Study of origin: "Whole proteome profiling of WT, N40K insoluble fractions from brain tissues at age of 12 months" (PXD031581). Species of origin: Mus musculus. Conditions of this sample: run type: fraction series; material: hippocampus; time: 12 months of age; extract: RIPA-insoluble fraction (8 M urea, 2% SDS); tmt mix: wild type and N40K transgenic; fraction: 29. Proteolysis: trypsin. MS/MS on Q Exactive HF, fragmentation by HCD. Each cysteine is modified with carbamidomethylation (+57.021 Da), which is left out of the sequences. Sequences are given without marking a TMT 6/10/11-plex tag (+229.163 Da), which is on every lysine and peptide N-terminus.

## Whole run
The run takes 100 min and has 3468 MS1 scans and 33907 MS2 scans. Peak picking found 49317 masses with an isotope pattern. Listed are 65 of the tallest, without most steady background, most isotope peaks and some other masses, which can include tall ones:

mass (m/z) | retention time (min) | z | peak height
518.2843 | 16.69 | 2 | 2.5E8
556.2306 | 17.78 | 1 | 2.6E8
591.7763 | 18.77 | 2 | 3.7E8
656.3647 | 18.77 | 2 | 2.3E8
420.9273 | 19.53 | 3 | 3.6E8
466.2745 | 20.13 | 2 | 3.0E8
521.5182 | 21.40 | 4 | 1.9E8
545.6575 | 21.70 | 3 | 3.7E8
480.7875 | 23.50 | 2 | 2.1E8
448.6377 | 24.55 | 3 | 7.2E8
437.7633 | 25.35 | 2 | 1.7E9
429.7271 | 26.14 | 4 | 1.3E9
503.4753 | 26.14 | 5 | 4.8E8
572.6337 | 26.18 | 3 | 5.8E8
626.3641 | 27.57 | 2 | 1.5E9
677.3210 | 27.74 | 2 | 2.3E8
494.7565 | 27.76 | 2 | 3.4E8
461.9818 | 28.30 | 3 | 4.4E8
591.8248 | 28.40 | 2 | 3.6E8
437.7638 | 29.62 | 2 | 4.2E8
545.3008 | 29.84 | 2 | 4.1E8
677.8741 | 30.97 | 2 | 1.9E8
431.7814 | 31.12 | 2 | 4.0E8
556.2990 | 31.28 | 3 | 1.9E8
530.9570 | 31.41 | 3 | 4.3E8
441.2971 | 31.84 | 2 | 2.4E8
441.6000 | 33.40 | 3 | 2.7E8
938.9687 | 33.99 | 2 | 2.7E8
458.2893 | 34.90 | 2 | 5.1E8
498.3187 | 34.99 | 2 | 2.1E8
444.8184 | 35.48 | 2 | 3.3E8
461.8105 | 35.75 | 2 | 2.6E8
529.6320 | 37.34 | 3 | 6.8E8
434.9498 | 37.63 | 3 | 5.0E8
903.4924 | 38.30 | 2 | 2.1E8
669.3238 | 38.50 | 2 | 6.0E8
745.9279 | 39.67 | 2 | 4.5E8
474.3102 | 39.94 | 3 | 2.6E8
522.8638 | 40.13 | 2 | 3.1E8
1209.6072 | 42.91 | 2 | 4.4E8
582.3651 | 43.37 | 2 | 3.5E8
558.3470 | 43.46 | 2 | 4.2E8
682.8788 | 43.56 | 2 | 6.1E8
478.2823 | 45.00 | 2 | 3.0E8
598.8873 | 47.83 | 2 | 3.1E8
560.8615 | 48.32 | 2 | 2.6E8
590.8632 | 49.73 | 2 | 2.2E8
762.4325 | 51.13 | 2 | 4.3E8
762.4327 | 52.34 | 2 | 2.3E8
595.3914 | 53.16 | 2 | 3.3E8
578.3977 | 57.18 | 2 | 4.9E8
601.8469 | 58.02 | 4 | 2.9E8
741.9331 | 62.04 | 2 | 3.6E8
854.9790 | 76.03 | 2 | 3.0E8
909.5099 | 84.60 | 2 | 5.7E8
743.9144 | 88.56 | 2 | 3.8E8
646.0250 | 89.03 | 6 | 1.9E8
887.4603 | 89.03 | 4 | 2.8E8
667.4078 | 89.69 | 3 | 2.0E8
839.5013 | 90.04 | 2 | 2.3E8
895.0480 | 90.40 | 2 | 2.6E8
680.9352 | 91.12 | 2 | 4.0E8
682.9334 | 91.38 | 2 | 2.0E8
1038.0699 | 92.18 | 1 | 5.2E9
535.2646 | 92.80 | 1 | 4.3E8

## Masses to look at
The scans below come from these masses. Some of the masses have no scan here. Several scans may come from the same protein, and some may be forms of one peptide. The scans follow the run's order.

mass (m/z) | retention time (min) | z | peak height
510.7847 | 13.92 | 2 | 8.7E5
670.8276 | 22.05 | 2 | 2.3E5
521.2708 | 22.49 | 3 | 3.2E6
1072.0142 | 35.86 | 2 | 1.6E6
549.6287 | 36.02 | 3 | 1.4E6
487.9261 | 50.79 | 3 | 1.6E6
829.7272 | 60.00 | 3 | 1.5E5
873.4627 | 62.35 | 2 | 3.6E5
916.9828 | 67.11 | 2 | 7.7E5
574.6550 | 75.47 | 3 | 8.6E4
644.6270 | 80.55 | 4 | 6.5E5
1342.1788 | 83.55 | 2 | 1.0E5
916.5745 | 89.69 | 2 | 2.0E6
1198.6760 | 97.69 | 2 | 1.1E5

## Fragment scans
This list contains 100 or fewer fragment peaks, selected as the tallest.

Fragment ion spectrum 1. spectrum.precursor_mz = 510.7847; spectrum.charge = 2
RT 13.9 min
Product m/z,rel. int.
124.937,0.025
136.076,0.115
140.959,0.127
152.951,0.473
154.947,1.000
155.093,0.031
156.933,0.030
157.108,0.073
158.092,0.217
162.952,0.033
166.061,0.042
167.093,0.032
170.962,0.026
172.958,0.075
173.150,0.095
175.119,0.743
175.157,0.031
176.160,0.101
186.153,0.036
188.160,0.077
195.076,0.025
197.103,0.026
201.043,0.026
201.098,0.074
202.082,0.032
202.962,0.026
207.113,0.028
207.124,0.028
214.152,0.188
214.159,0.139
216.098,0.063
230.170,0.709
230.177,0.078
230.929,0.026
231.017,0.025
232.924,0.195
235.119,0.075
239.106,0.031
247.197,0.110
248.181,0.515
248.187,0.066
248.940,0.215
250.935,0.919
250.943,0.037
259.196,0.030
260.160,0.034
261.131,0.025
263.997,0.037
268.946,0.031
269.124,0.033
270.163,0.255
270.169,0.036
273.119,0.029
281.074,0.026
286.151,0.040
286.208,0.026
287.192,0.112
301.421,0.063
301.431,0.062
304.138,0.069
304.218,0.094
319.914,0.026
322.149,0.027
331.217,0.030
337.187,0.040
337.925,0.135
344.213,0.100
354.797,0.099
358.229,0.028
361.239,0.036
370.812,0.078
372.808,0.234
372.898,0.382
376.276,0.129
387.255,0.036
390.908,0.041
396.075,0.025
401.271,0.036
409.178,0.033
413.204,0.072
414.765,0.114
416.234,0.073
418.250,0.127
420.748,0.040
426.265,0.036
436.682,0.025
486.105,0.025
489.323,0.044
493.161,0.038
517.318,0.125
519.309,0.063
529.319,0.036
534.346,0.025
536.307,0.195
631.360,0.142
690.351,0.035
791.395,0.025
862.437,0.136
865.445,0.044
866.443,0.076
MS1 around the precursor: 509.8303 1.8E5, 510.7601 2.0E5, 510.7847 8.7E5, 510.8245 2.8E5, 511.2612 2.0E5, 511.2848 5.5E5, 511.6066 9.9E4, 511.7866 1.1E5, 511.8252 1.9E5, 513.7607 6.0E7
Proposed sequence: TSVNSQR - 90%
Peak assignments:
157.108 → y1-H2O
158.092 → y1-NH3
175.119 → y1
230.170 → intact tag
286.151 → y2-NH3
331.217 → b1
418.250 → b2
489.323 → a3
517.318 → b3
631.360 → b4
690.351 → y6

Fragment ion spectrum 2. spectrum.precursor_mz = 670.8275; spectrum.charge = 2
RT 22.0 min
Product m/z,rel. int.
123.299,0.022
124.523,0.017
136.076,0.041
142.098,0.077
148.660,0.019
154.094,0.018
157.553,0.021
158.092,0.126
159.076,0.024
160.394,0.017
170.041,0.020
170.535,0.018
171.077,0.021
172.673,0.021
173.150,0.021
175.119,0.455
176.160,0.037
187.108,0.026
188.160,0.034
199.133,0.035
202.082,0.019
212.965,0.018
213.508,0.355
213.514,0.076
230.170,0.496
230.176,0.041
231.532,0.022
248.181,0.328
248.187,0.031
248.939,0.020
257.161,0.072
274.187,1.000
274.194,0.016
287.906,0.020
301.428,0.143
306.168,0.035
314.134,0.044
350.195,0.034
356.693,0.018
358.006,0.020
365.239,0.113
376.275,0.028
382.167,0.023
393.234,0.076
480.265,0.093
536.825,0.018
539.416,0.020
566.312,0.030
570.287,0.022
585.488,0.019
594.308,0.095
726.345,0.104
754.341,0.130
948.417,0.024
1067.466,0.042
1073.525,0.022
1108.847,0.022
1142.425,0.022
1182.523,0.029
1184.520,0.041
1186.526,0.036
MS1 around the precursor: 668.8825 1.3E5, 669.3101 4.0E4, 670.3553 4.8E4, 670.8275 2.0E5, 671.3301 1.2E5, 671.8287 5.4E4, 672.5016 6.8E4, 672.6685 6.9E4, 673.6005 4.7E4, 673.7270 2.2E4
Proposed sequence: YSNCPTDVR - 99%
Peak assignments:
136.076 → Imm-Y
158.092 → y1-NH3
175.119 → y1
202.082 → int(SN)
230.170 → intact tag
257.161 → y2-NH3
274.187 → y2
314.134 → int(PTD)
365.239 → a1
393.234 → b1
480.265 → b2
566.312 → a3
570.287 → y5-NH3
594.308 → b3
726.345 → a4
754.341 → b4
948.417 → y8
1067.466 → b7

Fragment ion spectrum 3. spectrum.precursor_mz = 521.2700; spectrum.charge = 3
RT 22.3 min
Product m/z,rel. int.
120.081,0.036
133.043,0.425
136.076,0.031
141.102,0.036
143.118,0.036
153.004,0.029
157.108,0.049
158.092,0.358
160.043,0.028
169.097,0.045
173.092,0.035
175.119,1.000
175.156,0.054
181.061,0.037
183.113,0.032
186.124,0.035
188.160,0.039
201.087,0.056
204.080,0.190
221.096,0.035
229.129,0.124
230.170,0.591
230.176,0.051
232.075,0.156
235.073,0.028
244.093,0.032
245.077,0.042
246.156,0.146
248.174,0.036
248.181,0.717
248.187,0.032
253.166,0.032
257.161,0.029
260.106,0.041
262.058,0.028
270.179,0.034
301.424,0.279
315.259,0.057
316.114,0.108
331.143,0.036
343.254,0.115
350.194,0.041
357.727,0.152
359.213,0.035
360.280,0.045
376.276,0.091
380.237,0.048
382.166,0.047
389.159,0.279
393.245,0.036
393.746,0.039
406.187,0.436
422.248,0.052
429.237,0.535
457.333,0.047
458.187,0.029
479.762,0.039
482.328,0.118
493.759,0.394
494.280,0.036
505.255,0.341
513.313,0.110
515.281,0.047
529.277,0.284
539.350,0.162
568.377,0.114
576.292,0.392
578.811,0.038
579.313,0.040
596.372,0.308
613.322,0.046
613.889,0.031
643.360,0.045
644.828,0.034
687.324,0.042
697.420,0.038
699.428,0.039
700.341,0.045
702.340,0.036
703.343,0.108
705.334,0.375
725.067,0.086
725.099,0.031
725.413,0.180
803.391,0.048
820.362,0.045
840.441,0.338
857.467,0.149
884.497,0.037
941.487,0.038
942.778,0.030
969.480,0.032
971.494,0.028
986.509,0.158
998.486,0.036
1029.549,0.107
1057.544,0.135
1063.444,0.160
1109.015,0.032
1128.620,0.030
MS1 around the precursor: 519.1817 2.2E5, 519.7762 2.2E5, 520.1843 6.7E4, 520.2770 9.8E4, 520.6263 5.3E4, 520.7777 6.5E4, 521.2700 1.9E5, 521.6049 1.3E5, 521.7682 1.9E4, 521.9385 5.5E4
Proposed sequence: LRGGEDEAVCAR - 99%
Peak assignments:
133.043 → Imm-C(cam)
157.108 → y1-H2O
158.092 → y1-NH3
173.092 → int(EA-CO)
175.119 → y1
201.087 → int(EA)
204.080 → int(CA-CO)
229.129 → y2-NH3
230.170 → intact tag
232.075 → int(CA)
244.093 → int(GGE)
245.077 → int(ED)
246.156 → y2
260.106 → int(VC)
270.179 → b3-NH3++
315.259 → a1
316.114 → int(DEA)
331.143 → int(AVC)
343.254 → b1
389.159 → y3-NH3
406.187 → y3
429.237 → b6++
482.328 → b2-NH3
493.759 → b7++
505.255 → y4
529.277 → b8++
539.350 → b3-NH3
576.292 → y5
578.811 → b9++
579.313 → b9++ iso1
596.372 → b4-NH3
687.324 → y6-H2O
705.334 → y6
725.413 → b5-NH3
820.362 → y7
840.441 → b6-NH3
857.467 → b6
969.480 → b7-NH3
986.509 → b7
1029.549 → a8
1057.544 → b8
1063.444 → y10

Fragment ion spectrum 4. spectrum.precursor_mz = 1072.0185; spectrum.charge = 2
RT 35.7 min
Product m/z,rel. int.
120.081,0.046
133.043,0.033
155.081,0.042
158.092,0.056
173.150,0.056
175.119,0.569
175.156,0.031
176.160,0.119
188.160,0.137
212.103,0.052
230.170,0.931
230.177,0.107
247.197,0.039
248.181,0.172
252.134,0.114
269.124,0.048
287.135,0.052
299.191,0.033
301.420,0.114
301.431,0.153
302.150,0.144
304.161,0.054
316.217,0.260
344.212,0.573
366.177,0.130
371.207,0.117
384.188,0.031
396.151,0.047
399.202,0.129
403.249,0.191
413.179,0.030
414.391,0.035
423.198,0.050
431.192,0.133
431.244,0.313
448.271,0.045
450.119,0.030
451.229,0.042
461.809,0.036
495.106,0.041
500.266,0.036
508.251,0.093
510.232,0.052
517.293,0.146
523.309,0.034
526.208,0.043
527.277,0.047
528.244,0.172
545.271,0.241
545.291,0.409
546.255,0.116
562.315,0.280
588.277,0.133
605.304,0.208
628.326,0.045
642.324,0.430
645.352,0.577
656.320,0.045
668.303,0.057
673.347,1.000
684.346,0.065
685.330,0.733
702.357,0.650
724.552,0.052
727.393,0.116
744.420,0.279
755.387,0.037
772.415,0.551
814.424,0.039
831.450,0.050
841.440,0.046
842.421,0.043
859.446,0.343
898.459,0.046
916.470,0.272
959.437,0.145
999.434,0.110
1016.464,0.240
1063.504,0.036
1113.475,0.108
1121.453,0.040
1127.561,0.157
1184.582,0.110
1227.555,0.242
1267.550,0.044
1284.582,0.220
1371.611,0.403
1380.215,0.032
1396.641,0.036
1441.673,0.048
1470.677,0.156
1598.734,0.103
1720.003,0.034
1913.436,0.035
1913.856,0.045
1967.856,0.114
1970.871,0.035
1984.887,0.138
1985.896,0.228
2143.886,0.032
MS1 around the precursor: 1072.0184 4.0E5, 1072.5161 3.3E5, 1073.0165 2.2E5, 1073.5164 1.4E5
Proposed sequence: NSNQVSGPNGPCPPGFER - 99%
Peak assignments:
120.081 → Imm-F
133.043 → Imm-C(cam)
155.081 → int(GP)
158.092 → y1-NH3
175.119 → y1
212.103 → int(PN)
230.170 → intact tag
252.134 → int(PPG)
269.124 → int(GPN)
287.135 → y2-NH3
302.150 → int(PGF)
304.161 → y2
316.217 → a1
344.212 → b1
366.177 → int(PNGP)
399.202 → int(PPGF)
403.249 → a2
431.192 → int(PGFE)
431.244 → b2
451.229 → y3
508.251 → y4
517.293 → a3
526.208 → int(PNGPC)
527.277 → b3-H2O
528.244 → int(PPGFE)
545.291 → b3
588.277 → y5-NH3
605.304 → y5
645.352 → a4
656.320 → b4-NH3
673.347 → b4
684.346 → y6-H2O
685.330 → y6-NH3
702.357 → y6
744.420 → a5
755.387 → b5-NH3
772.415 → b5
831.450 → a6
841.440 → b6-H2O
842.421 → b6-NH3
859.446 → b6
898.459 → b7-H2O
916.470 → b7
959.437 → y8
999.434 → y9-NH3
1016.464 → y9
1063.504 → prec-NH3++
1113.475 → y10-NH3
1127.561 → b9
1184.582 → b10
1227.555 → y11
1267.550 → y12-NH3
1284.582 → y12
1371.611 → y13
1441.673 → b12
1470.677 → y14
1598.734 → y15

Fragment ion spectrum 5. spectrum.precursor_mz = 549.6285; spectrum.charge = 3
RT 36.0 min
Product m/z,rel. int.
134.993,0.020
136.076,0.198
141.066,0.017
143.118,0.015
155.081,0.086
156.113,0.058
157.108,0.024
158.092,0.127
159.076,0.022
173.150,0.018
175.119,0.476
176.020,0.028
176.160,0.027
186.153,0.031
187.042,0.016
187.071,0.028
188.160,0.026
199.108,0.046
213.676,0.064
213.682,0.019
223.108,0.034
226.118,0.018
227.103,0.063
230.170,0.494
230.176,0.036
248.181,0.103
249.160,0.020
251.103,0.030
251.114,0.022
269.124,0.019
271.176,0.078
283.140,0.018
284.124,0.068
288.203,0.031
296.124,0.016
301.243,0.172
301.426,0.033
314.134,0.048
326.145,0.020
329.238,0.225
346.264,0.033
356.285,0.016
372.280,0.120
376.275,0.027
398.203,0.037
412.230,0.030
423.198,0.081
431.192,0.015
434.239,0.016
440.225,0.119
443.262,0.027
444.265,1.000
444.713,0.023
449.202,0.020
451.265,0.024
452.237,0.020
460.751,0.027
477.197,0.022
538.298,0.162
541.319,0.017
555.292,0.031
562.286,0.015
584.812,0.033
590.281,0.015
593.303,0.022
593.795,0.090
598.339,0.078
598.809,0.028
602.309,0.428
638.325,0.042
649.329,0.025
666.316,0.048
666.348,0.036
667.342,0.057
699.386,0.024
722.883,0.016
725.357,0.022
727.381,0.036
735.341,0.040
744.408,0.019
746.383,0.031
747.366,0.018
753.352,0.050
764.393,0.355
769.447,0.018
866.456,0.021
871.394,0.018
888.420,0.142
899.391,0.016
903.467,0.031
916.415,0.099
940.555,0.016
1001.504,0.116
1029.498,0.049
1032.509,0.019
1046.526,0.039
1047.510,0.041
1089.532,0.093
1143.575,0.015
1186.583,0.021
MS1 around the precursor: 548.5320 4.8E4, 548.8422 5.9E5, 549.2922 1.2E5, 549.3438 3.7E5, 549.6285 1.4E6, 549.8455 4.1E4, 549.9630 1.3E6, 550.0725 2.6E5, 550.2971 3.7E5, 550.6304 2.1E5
Proposed sequence: VDPGERPESYLR - 99%
Peak assignments:
136.076 → Imm-Y
155.081 → int(PG)
157.108 → y1-H2O
158.092 → y1-NH3
159.076 → int(GE-CO)
175.119 → y1
187.071 → int(GE)
199.108 → int(PE-CO)
223.108 → int(SY-CO)
227.103 → int(PE)
230.170 → intact tag
251.103 → int(SY)
271.176 → y2-NH3
284.124 → int(PGE)
288.203 → y2
296.124 → int(PES-H2O)
301.243 → a1
314.134 → int(PES)
329.238 → b1
434.239 → y3-NH3
440.225 → int(PGER)
444.265 → b2
451.265 → y3
452.237 → y7-NH3++
460.751 → y7++
477.197 → int(PESY)
538.298 → y4
541.319 → b3
555.292 → b8++
590.281 → int(PESYL)
593.303 → y10-H2O++
593.795 → y10-NH3++
598.339 → b4
598.809 → b9++
602.309 → y10++
649.329 → y5-H2O
666.316 → int(PGERPE)
667.342 → y5
699.386 → a5
727.381 → b5
746.383 → y6-H2O
747.366 → y6-NH3
764.393 → y6
866.456 → b6-NH3
903.467 → y7-NH3
1032.509 → y8-NH3
1089.532 → y9-NH3
1186.583 → y10-NH3

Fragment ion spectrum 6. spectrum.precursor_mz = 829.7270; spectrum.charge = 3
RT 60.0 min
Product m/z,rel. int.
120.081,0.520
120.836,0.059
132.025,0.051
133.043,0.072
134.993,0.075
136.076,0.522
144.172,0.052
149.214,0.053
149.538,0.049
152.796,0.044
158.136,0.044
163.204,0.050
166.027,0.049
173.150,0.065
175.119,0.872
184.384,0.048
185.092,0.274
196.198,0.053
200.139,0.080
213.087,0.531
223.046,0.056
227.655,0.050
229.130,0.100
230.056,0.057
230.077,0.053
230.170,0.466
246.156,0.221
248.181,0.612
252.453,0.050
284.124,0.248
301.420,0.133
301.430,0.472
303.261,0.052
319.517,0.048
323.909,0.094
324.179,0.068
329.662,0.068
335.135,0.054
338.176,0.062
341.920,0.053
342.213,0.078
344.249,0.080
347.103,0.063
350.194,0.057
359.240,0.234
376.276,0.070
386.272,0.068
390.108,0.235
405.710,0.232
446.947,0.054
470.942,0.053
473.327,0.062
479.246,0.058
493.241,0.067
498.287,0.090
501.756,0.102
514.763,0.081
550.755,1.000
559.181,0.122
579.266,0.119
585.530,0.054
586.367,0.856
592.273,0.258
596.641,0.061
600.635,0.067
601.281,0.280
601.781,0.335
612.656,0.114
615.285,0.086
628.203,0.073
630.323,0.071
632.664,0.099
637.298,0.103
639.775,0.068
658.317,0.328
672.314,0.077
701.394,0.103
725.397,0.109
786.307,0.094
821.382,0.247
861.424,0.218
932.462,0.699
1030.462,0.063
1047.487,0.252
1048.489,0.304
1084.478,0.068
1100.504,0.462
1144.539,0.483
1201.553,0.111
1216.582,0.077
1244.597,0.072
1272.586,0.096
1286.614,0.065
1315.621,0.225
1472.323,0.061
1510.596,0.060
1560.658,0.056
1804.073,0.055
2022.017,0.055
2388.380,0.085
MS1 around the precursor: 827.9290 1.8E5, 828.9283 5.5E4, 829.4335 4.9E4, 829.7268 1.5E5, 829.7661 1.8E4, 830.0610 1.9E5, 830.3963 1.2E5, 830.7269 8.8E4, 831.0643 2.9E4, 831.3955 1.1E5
Proposed sequence: RECYFDTAAPDACDNILAR - 99%
Peak assignments:
120.081 → Imm-F
133.043 → Imm-C(cam)
136.076 → Imm-Y
175.119 → y1
185.092 → int(PD-CO)
213.087 → int(PD)
229.130 → y2-NH3
230.077 → int(DN)
230.170 → intact tag
246.156 → y2
284.124 → int(APD)
329.662 → b3-NH3++
338.176 → b3++
342.213 → y3-NH3
347.103 → int(DAC)
359.240 → y3
386.272 → b1
390.108 → int(CDN)
493.241 → b5++
498.287 → b2-NH3
550.755 → b6++
559.181 → int(PDACD)
586.367 → y5
592.273 → b7-H2O++
601.281 → b7++
601.781 → b7++ iso1
658.317 → b3-NH3
672.314 → b9++
701.394 → y6
821.382 → b4-NH3
861.424 → y7
932.462 → y8
1030.462 → y9-NH3
1047.487 → y9
1048.489 → y9 iso1
1100.504 → b6
1144.539 → y10
1201.553 → b7
1244.597 → a8
1272.586 → b8
1286.614 → y12

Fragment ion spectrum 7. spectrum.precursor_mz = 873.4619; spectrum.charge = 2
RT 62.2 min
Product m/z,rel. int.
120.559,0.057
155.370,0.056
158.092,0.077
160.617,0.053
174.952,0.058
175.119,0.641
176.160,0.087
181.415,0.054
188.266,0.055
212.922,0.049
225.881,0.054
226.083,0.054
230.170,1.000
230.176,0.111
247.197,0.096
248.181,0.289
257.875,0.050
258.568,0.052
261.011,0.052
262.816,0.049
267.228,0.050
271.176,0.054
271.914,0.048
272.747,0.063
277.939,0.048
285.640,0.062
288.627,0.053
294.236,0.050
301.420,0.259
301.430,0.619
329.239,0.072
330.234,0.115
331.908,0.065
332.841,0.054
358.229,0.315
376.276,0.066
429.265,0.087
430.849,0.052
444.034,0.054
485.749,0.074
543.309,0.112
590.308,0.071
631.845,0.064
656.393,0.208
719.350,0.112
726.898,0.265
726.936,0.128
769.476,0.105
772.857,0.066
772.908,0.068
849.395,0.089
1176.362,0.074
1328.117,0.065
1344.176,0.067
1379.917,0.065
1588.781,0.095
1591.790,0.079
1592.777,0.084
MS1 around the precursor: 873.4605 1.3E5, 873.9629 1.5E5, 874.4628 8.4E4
Proposed sequence: QANILEEENGMLR - 99%
Peak assignments:
158.092 → y1-NH3
175.119 → y1
230.170 → intact tag
271.176 → y2-NH3
330.234 → a1
358.229 → b1
429.265 → b2
543.309 → b3
590.308 → y5
656.393 → b4
719.350 → y6
769.476 → b5

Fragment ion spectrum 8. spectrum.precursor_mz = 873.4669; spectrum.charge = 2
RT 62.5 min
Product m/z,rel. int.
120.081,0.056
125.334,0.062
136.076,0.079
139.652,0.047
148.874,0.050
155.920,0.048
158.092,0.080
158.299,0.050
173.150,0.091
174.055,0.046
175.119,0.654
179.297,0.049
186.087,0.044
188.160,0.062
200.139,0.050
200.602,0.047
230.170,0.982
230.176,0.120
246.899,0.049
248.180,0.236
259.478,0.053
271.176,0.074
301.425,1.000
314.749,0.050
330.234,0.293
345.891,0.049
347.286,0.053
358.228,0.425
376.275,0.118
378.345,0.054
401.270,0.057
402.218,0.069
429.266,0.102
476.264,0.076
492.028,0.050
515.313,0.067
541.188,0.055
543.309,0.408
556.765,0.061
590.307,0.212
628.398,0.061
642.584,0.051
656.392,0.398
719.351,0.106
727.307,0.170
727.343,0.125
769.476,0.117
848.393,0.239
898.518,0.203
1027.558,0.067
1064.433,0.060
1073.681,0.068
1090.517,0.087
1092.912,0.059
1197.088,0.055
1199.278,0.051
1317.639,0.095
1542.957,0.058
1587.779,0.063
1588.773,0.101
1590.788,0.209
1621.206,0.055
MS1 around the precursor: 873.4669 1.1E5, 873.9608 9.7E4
The same precursor as scan 7 and at about the same time. Recurring here: scan 7's b1, b2, b3, b4, b5, y1, y5 and y6.
Proposed sequence: QANILEEENGMLR - 90%
Peak assignments:
158.092 → y1-NH3
175.119 → y1
186.087 → int(AN)
230.170 → intact tag
271.176 → y2-NH3
330.234 → a1
358.228 → b1
401.270 → a2
402.218 → y3-NH3
429.266 → b2
476.264 → y4
515.313 → a3
543.309 → b3
590.307 → y5
628.398 → a4
656.392 → b4
719.351 → y6
769.476 → b5
848.393 → y7
898.518 → b6
1027.558 → b7
1090.517 → y9
1317.639 → y11

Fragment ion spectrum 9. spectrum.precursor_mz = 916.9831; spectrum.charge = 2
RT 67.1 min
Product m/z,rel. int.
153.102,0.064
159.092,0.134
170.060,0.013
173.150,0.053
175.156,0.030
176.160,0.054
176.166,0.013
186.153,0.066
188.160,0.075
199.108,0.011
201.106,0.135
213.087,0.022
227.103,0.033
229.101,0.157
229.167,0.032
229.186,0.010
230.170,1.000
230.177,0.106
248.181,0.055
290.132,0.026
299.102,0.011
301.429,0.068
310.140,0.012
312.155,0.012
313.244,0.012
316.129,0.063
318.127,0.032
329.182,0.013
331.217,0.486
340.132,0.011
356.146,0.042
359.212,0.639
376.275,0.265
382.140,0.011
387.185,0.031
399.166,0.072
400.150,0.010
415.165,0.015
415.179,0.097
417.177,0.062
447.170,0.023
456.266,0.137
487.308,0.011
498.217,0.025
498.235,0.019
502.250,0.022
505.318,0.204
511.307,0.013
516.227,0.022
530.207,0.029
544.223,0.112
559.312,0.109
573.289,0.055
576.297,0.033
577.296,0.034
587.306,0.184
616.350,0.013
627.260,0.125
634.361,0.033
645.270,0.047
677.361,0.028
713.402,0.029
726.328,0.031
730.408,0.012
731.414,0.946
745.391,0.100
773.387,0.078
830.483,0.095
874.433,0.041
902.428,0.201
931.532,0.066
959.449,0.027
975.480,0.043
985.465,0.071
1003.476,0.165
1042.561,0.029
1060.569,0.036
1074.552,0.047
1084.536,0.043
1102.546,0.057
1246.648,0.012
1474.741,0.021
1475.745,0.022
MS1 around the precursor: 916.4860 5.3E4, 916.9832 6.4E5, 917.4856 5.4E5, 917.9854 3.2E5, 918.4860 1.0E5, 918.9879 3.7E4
Proposed sequence: EPMWETVPEEK - 99%
Peak assignments:
159.092 → Imm-W
199.108 → int(PE-CO)
201.106 → int(PM-CO)
227.103 → int(PE)
229.101 → int(PM)
230.170 → intact tag
290.132 → int(MW-CO)
316.129 → int(WE)
318.127 → int(MW)
331.217 → a1
356.146 → int(PEE)
359.212 → b1
376.275 → y1
399.166 → int(WET-H2O)
415.179 → int(PMW)
417.177 → int(WET)
447.170 → int(MWE)
456.266 → b2
487.308 → y2-H2O
505.318 → y2
544.223 → int(PMWE)
559.312 → a3
587.306 → b3
616.350 → y3-H2O
634.361 → y3
645.270 → int(PMWET)
713.402 → y4-H2O
731.414 → y4
745.391 → a4
773.387 → b4
830.483 → y5
874.433 → a5
902.428 → b5
931.532 → y6
975.480 → a6
985.465 → b6-H2O
1003.476 → b6
1042.561 → y7-H2O
1060.569 → y7
1074.552 → a7
1084.536 → b7-H2O
1102.546 → b7
1246.648 → y8
1474.741 → y10
1475.745 → y10 iso1

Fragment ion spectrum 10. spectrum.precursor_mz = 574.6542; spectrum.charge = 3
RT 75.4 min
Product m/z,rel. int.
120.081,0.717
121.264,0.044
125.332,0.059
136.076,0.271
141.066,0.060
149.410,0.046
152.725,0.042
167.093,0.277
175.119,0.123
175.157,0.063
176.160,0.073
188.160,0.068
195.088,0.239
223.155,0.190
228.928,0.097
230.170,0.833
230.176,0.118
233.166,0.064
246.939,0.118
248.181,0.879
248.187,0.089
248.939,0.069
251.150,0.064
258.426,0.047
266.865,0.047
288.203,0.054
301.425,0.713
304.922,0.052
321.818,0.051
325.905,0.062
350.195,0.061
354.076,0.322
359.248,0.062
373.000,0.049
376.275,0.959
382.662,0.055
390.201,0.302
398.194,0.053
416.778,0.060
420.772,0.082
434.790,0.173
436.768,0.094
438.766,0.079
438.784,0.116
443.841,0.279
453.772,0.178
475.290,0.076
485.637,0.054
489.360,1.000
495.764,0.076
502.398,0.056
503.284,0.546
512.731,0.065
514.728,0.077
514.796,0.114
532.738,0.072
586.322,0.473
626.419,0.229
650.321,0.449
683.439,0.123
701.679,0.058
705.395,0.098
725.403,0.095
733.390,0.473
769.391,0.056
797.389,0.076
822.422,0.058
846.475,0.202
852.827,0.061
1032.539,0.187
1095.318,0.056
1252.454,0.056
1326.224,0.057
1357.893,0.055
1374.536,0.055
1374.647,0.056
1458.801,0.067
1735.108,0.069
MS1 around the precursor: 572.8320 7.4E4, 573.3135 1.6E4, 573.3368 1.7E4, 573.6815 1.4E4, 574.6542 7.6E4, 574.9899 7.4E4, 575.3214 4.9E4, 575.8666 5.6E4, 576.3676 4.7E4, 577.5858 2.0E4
Proposed sequence: CIM(ox)FLEGHLK - 99%
Peak assignments:
120.081 → Imm-F
230.170 → intact tag
359.248 → y1-NH3
376.275 → y1
390.201 → b1
475.290 → a2
489.360 → y2
503.284 → b2
586.322 → b3-CH4SO
626.419 → y3
650.321 → b3
683.439 → y4
733.390 → b4-CH4SO
769.391 → a4
797.389 → b4
846.475 → b5-CH4SO
1032.539 → b7-CH4SO

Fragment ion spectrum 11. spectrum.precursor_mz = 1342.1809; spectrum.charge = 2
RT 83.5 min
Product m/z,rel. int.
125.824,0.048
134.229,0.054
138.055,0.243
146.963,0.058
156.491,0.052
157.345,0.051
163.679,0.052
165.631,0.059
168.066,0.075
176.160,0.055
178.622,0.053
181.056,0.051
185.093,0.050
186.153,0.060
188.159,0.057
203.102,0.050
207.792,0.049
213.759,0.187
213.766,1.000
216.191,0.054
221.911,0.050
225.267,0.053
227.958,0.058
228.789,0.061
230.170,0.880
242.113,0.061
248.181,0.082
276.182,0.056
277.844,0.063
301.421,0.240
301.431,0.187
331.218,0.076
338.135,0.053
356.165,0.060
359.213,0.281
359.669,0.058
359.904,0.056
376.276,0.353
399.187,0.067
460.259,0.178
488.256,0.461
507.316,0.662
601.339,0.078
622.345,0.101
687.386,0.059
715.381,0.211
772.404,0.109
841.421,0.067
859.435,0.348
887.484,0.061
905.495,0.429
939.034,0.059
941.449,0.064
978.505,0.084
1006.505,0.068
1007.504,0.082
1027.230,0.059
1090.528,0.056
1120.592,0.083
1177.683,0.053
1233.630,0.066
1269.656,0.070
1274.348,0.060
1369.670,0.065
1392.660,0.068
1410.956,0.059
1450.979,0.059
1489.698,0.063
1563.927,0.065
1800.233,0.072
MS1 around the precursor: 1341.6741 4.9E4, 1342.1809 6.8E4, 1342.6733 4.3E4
Proposed sequence: EELNGSFLNQTEADPSVDMK picked at isotope +1 - 98%
Peak assignments:
230.170 → intact tag
331.218 → a1
359.213 → b1
376.276 → y1
399.187 → int(DPSV)
460.259 → a2
488.256 → b2
507.316 → y2
601.339 → b3
622.345 → y3
687.386 → a4
715.381 → b4
772.404 → b5
841.421 → b6-H2O
859.435 → b6
887.484 → y6-H2O
905.495 → y6
978.505 → a7
1006.505 → b7
1007.504 → b7 iso1
1233.630 → b9

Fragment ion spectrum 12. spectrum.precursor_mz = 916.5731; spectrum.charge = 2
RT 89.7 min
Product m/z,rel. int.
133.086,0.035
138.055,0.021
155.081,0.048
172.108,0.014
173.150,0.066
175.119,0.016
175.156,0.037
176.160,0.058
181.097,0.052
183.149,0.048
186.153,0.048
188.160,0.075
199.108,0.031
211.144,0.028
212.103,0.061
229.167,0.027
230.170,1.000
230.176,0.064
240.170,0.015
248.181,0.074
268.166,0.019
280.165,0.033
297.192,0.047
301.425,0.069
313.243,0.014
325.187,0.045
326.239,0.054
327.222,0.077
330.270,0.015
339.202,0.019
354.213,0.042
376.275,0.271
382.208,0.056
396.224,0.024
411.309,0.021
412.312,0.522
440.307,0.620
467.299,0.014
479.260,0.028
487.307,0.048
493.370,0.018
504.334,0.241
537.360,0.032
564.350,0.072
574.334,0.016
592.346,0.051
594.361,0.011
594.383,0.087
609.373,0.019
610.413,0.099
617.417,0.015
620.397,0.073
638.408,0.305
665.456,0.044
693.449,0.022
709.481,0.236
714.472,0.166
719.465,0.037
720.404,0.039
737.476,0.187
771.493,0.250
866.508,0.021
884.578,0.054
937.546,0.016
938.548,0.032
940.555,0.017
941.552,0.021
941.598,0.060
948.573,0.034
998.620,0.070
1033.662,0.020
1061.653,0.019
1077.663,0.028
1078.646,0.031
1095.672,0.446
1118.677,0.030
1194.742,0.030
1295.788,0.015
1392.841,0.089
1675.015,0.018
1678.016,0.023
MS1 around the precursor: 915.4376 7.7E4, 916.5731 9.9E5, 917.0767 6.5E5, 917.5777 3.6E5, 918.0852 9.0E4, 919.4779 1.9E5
Proposed sequence: PLPTVPGGLGPIQK - 99%
Peak assignments:
155.081 → int(PG)
181.097 → int(PT-H2O)
183.149 → int(LP-CO)
199.108 → int(PT)
211.144 → int(LP)
212.103 → int(PGG)
230.170 → intact tag
268.166 → int(LGP)
325.187 → int(PGGL)
327.222 → b1
339.202 → int(PIQ)
376.275 → y1
382.208 → int(PGGLG)
396.224 → int(GPIQ)
412.312 → a2
440.307 → b2
479.260 → int(PGGLGP)
487.307 → y2-NH3
504.334 → y2
537.360 → b3
610.413 → a4
617.417 → y3
620.397 → b4-H2O
638.408 → b4
709.481 → a5
714.472 → y4
719.465 → b5-H2O
737.476 → b5
771.493 → y5
884.578 → y6
941.598 → y7
948.573 → b8
998.620 → y8
1033.662 → a9
1061.653 → b9
1078.646 → y9-NH3
1095.672 → y9
1118.677 → b10
1194.742 → y10
1295.788 → y11
1392.841 → y12

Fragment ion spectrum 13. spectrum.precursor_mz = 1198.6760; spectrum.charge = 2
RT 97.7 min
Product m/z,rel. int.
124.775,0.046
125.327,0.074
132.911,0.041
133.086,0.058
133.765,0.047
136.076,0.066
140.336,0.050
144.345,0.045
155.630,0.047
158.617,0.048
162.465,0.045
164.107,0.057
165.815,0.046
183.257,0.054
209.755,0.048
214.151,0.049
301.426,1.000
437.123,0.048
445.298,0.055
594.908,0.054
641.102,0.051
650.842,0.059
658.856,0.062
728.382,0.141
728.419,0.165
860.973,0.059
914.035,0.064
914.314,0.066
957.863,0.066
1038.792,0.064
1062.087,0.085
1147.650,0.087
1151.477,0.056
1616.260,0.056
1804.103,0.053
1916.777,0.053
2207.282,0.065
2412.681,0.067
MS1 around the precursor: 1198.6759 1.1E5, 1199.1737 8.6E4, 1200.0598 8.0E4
Proposed sequence: none found

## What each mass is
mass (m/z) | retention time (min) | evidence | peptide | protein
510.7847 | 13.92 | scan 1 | TSVNSQR | Orc4
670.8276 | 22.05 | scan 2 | YSNCPTDVR | Orc4
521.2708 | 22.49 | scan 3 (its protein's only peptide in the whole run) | LRGGEDEAVCAR | Map1s (rests on one peptide)
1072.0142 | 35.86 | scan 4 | NSNQVSGPNGPCPPGFER | Ltbp4
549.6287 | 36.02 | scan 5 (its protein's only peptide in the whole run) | VDPGERPESYLR | Slc39a6 (rests on one peptide)
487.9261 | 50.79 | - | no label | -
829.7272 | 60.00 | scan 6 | RECYFDTAAPDACDNILAR | Ltbp4
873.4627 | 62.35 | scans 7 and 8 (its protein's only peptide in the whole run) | QANILEEENGMLR | Ccdc33 (rests on one peptide)
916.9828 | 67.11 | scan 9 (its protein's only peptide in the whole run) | EPMWETVPEEK | Mrps10 (rests on one peptide)
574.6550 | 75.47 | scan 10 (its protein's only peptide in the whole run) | CIM(ox)FLEGHLK | Prpf4 (rests on one peptide)
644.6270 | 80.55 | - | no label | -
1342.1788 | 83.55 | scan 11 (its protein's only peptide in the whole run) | EELNGSFLNQTEADPSVDMK picked at isotope +1 | Srrm2 (rests on one peptide)
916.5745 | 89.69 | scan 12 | PLPTVPGGLGPIQK | Tcp11l1
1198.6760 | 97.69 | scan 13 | no label | -

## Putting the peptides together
- Scans 1 and 2: 2 peptides of Origin recognition complex subunit 4 (Orc4, O88708). These scans cover residues 388-394 and 415-423 of its 433 residues.
- Scans 4 and 6: 2 peptides of Latent-transforming growth factor beta-binding protein 4 (Ltbp4, Q8K4G1). These scans cover residues 332-349 and 1223-1241 of its 1666 residues.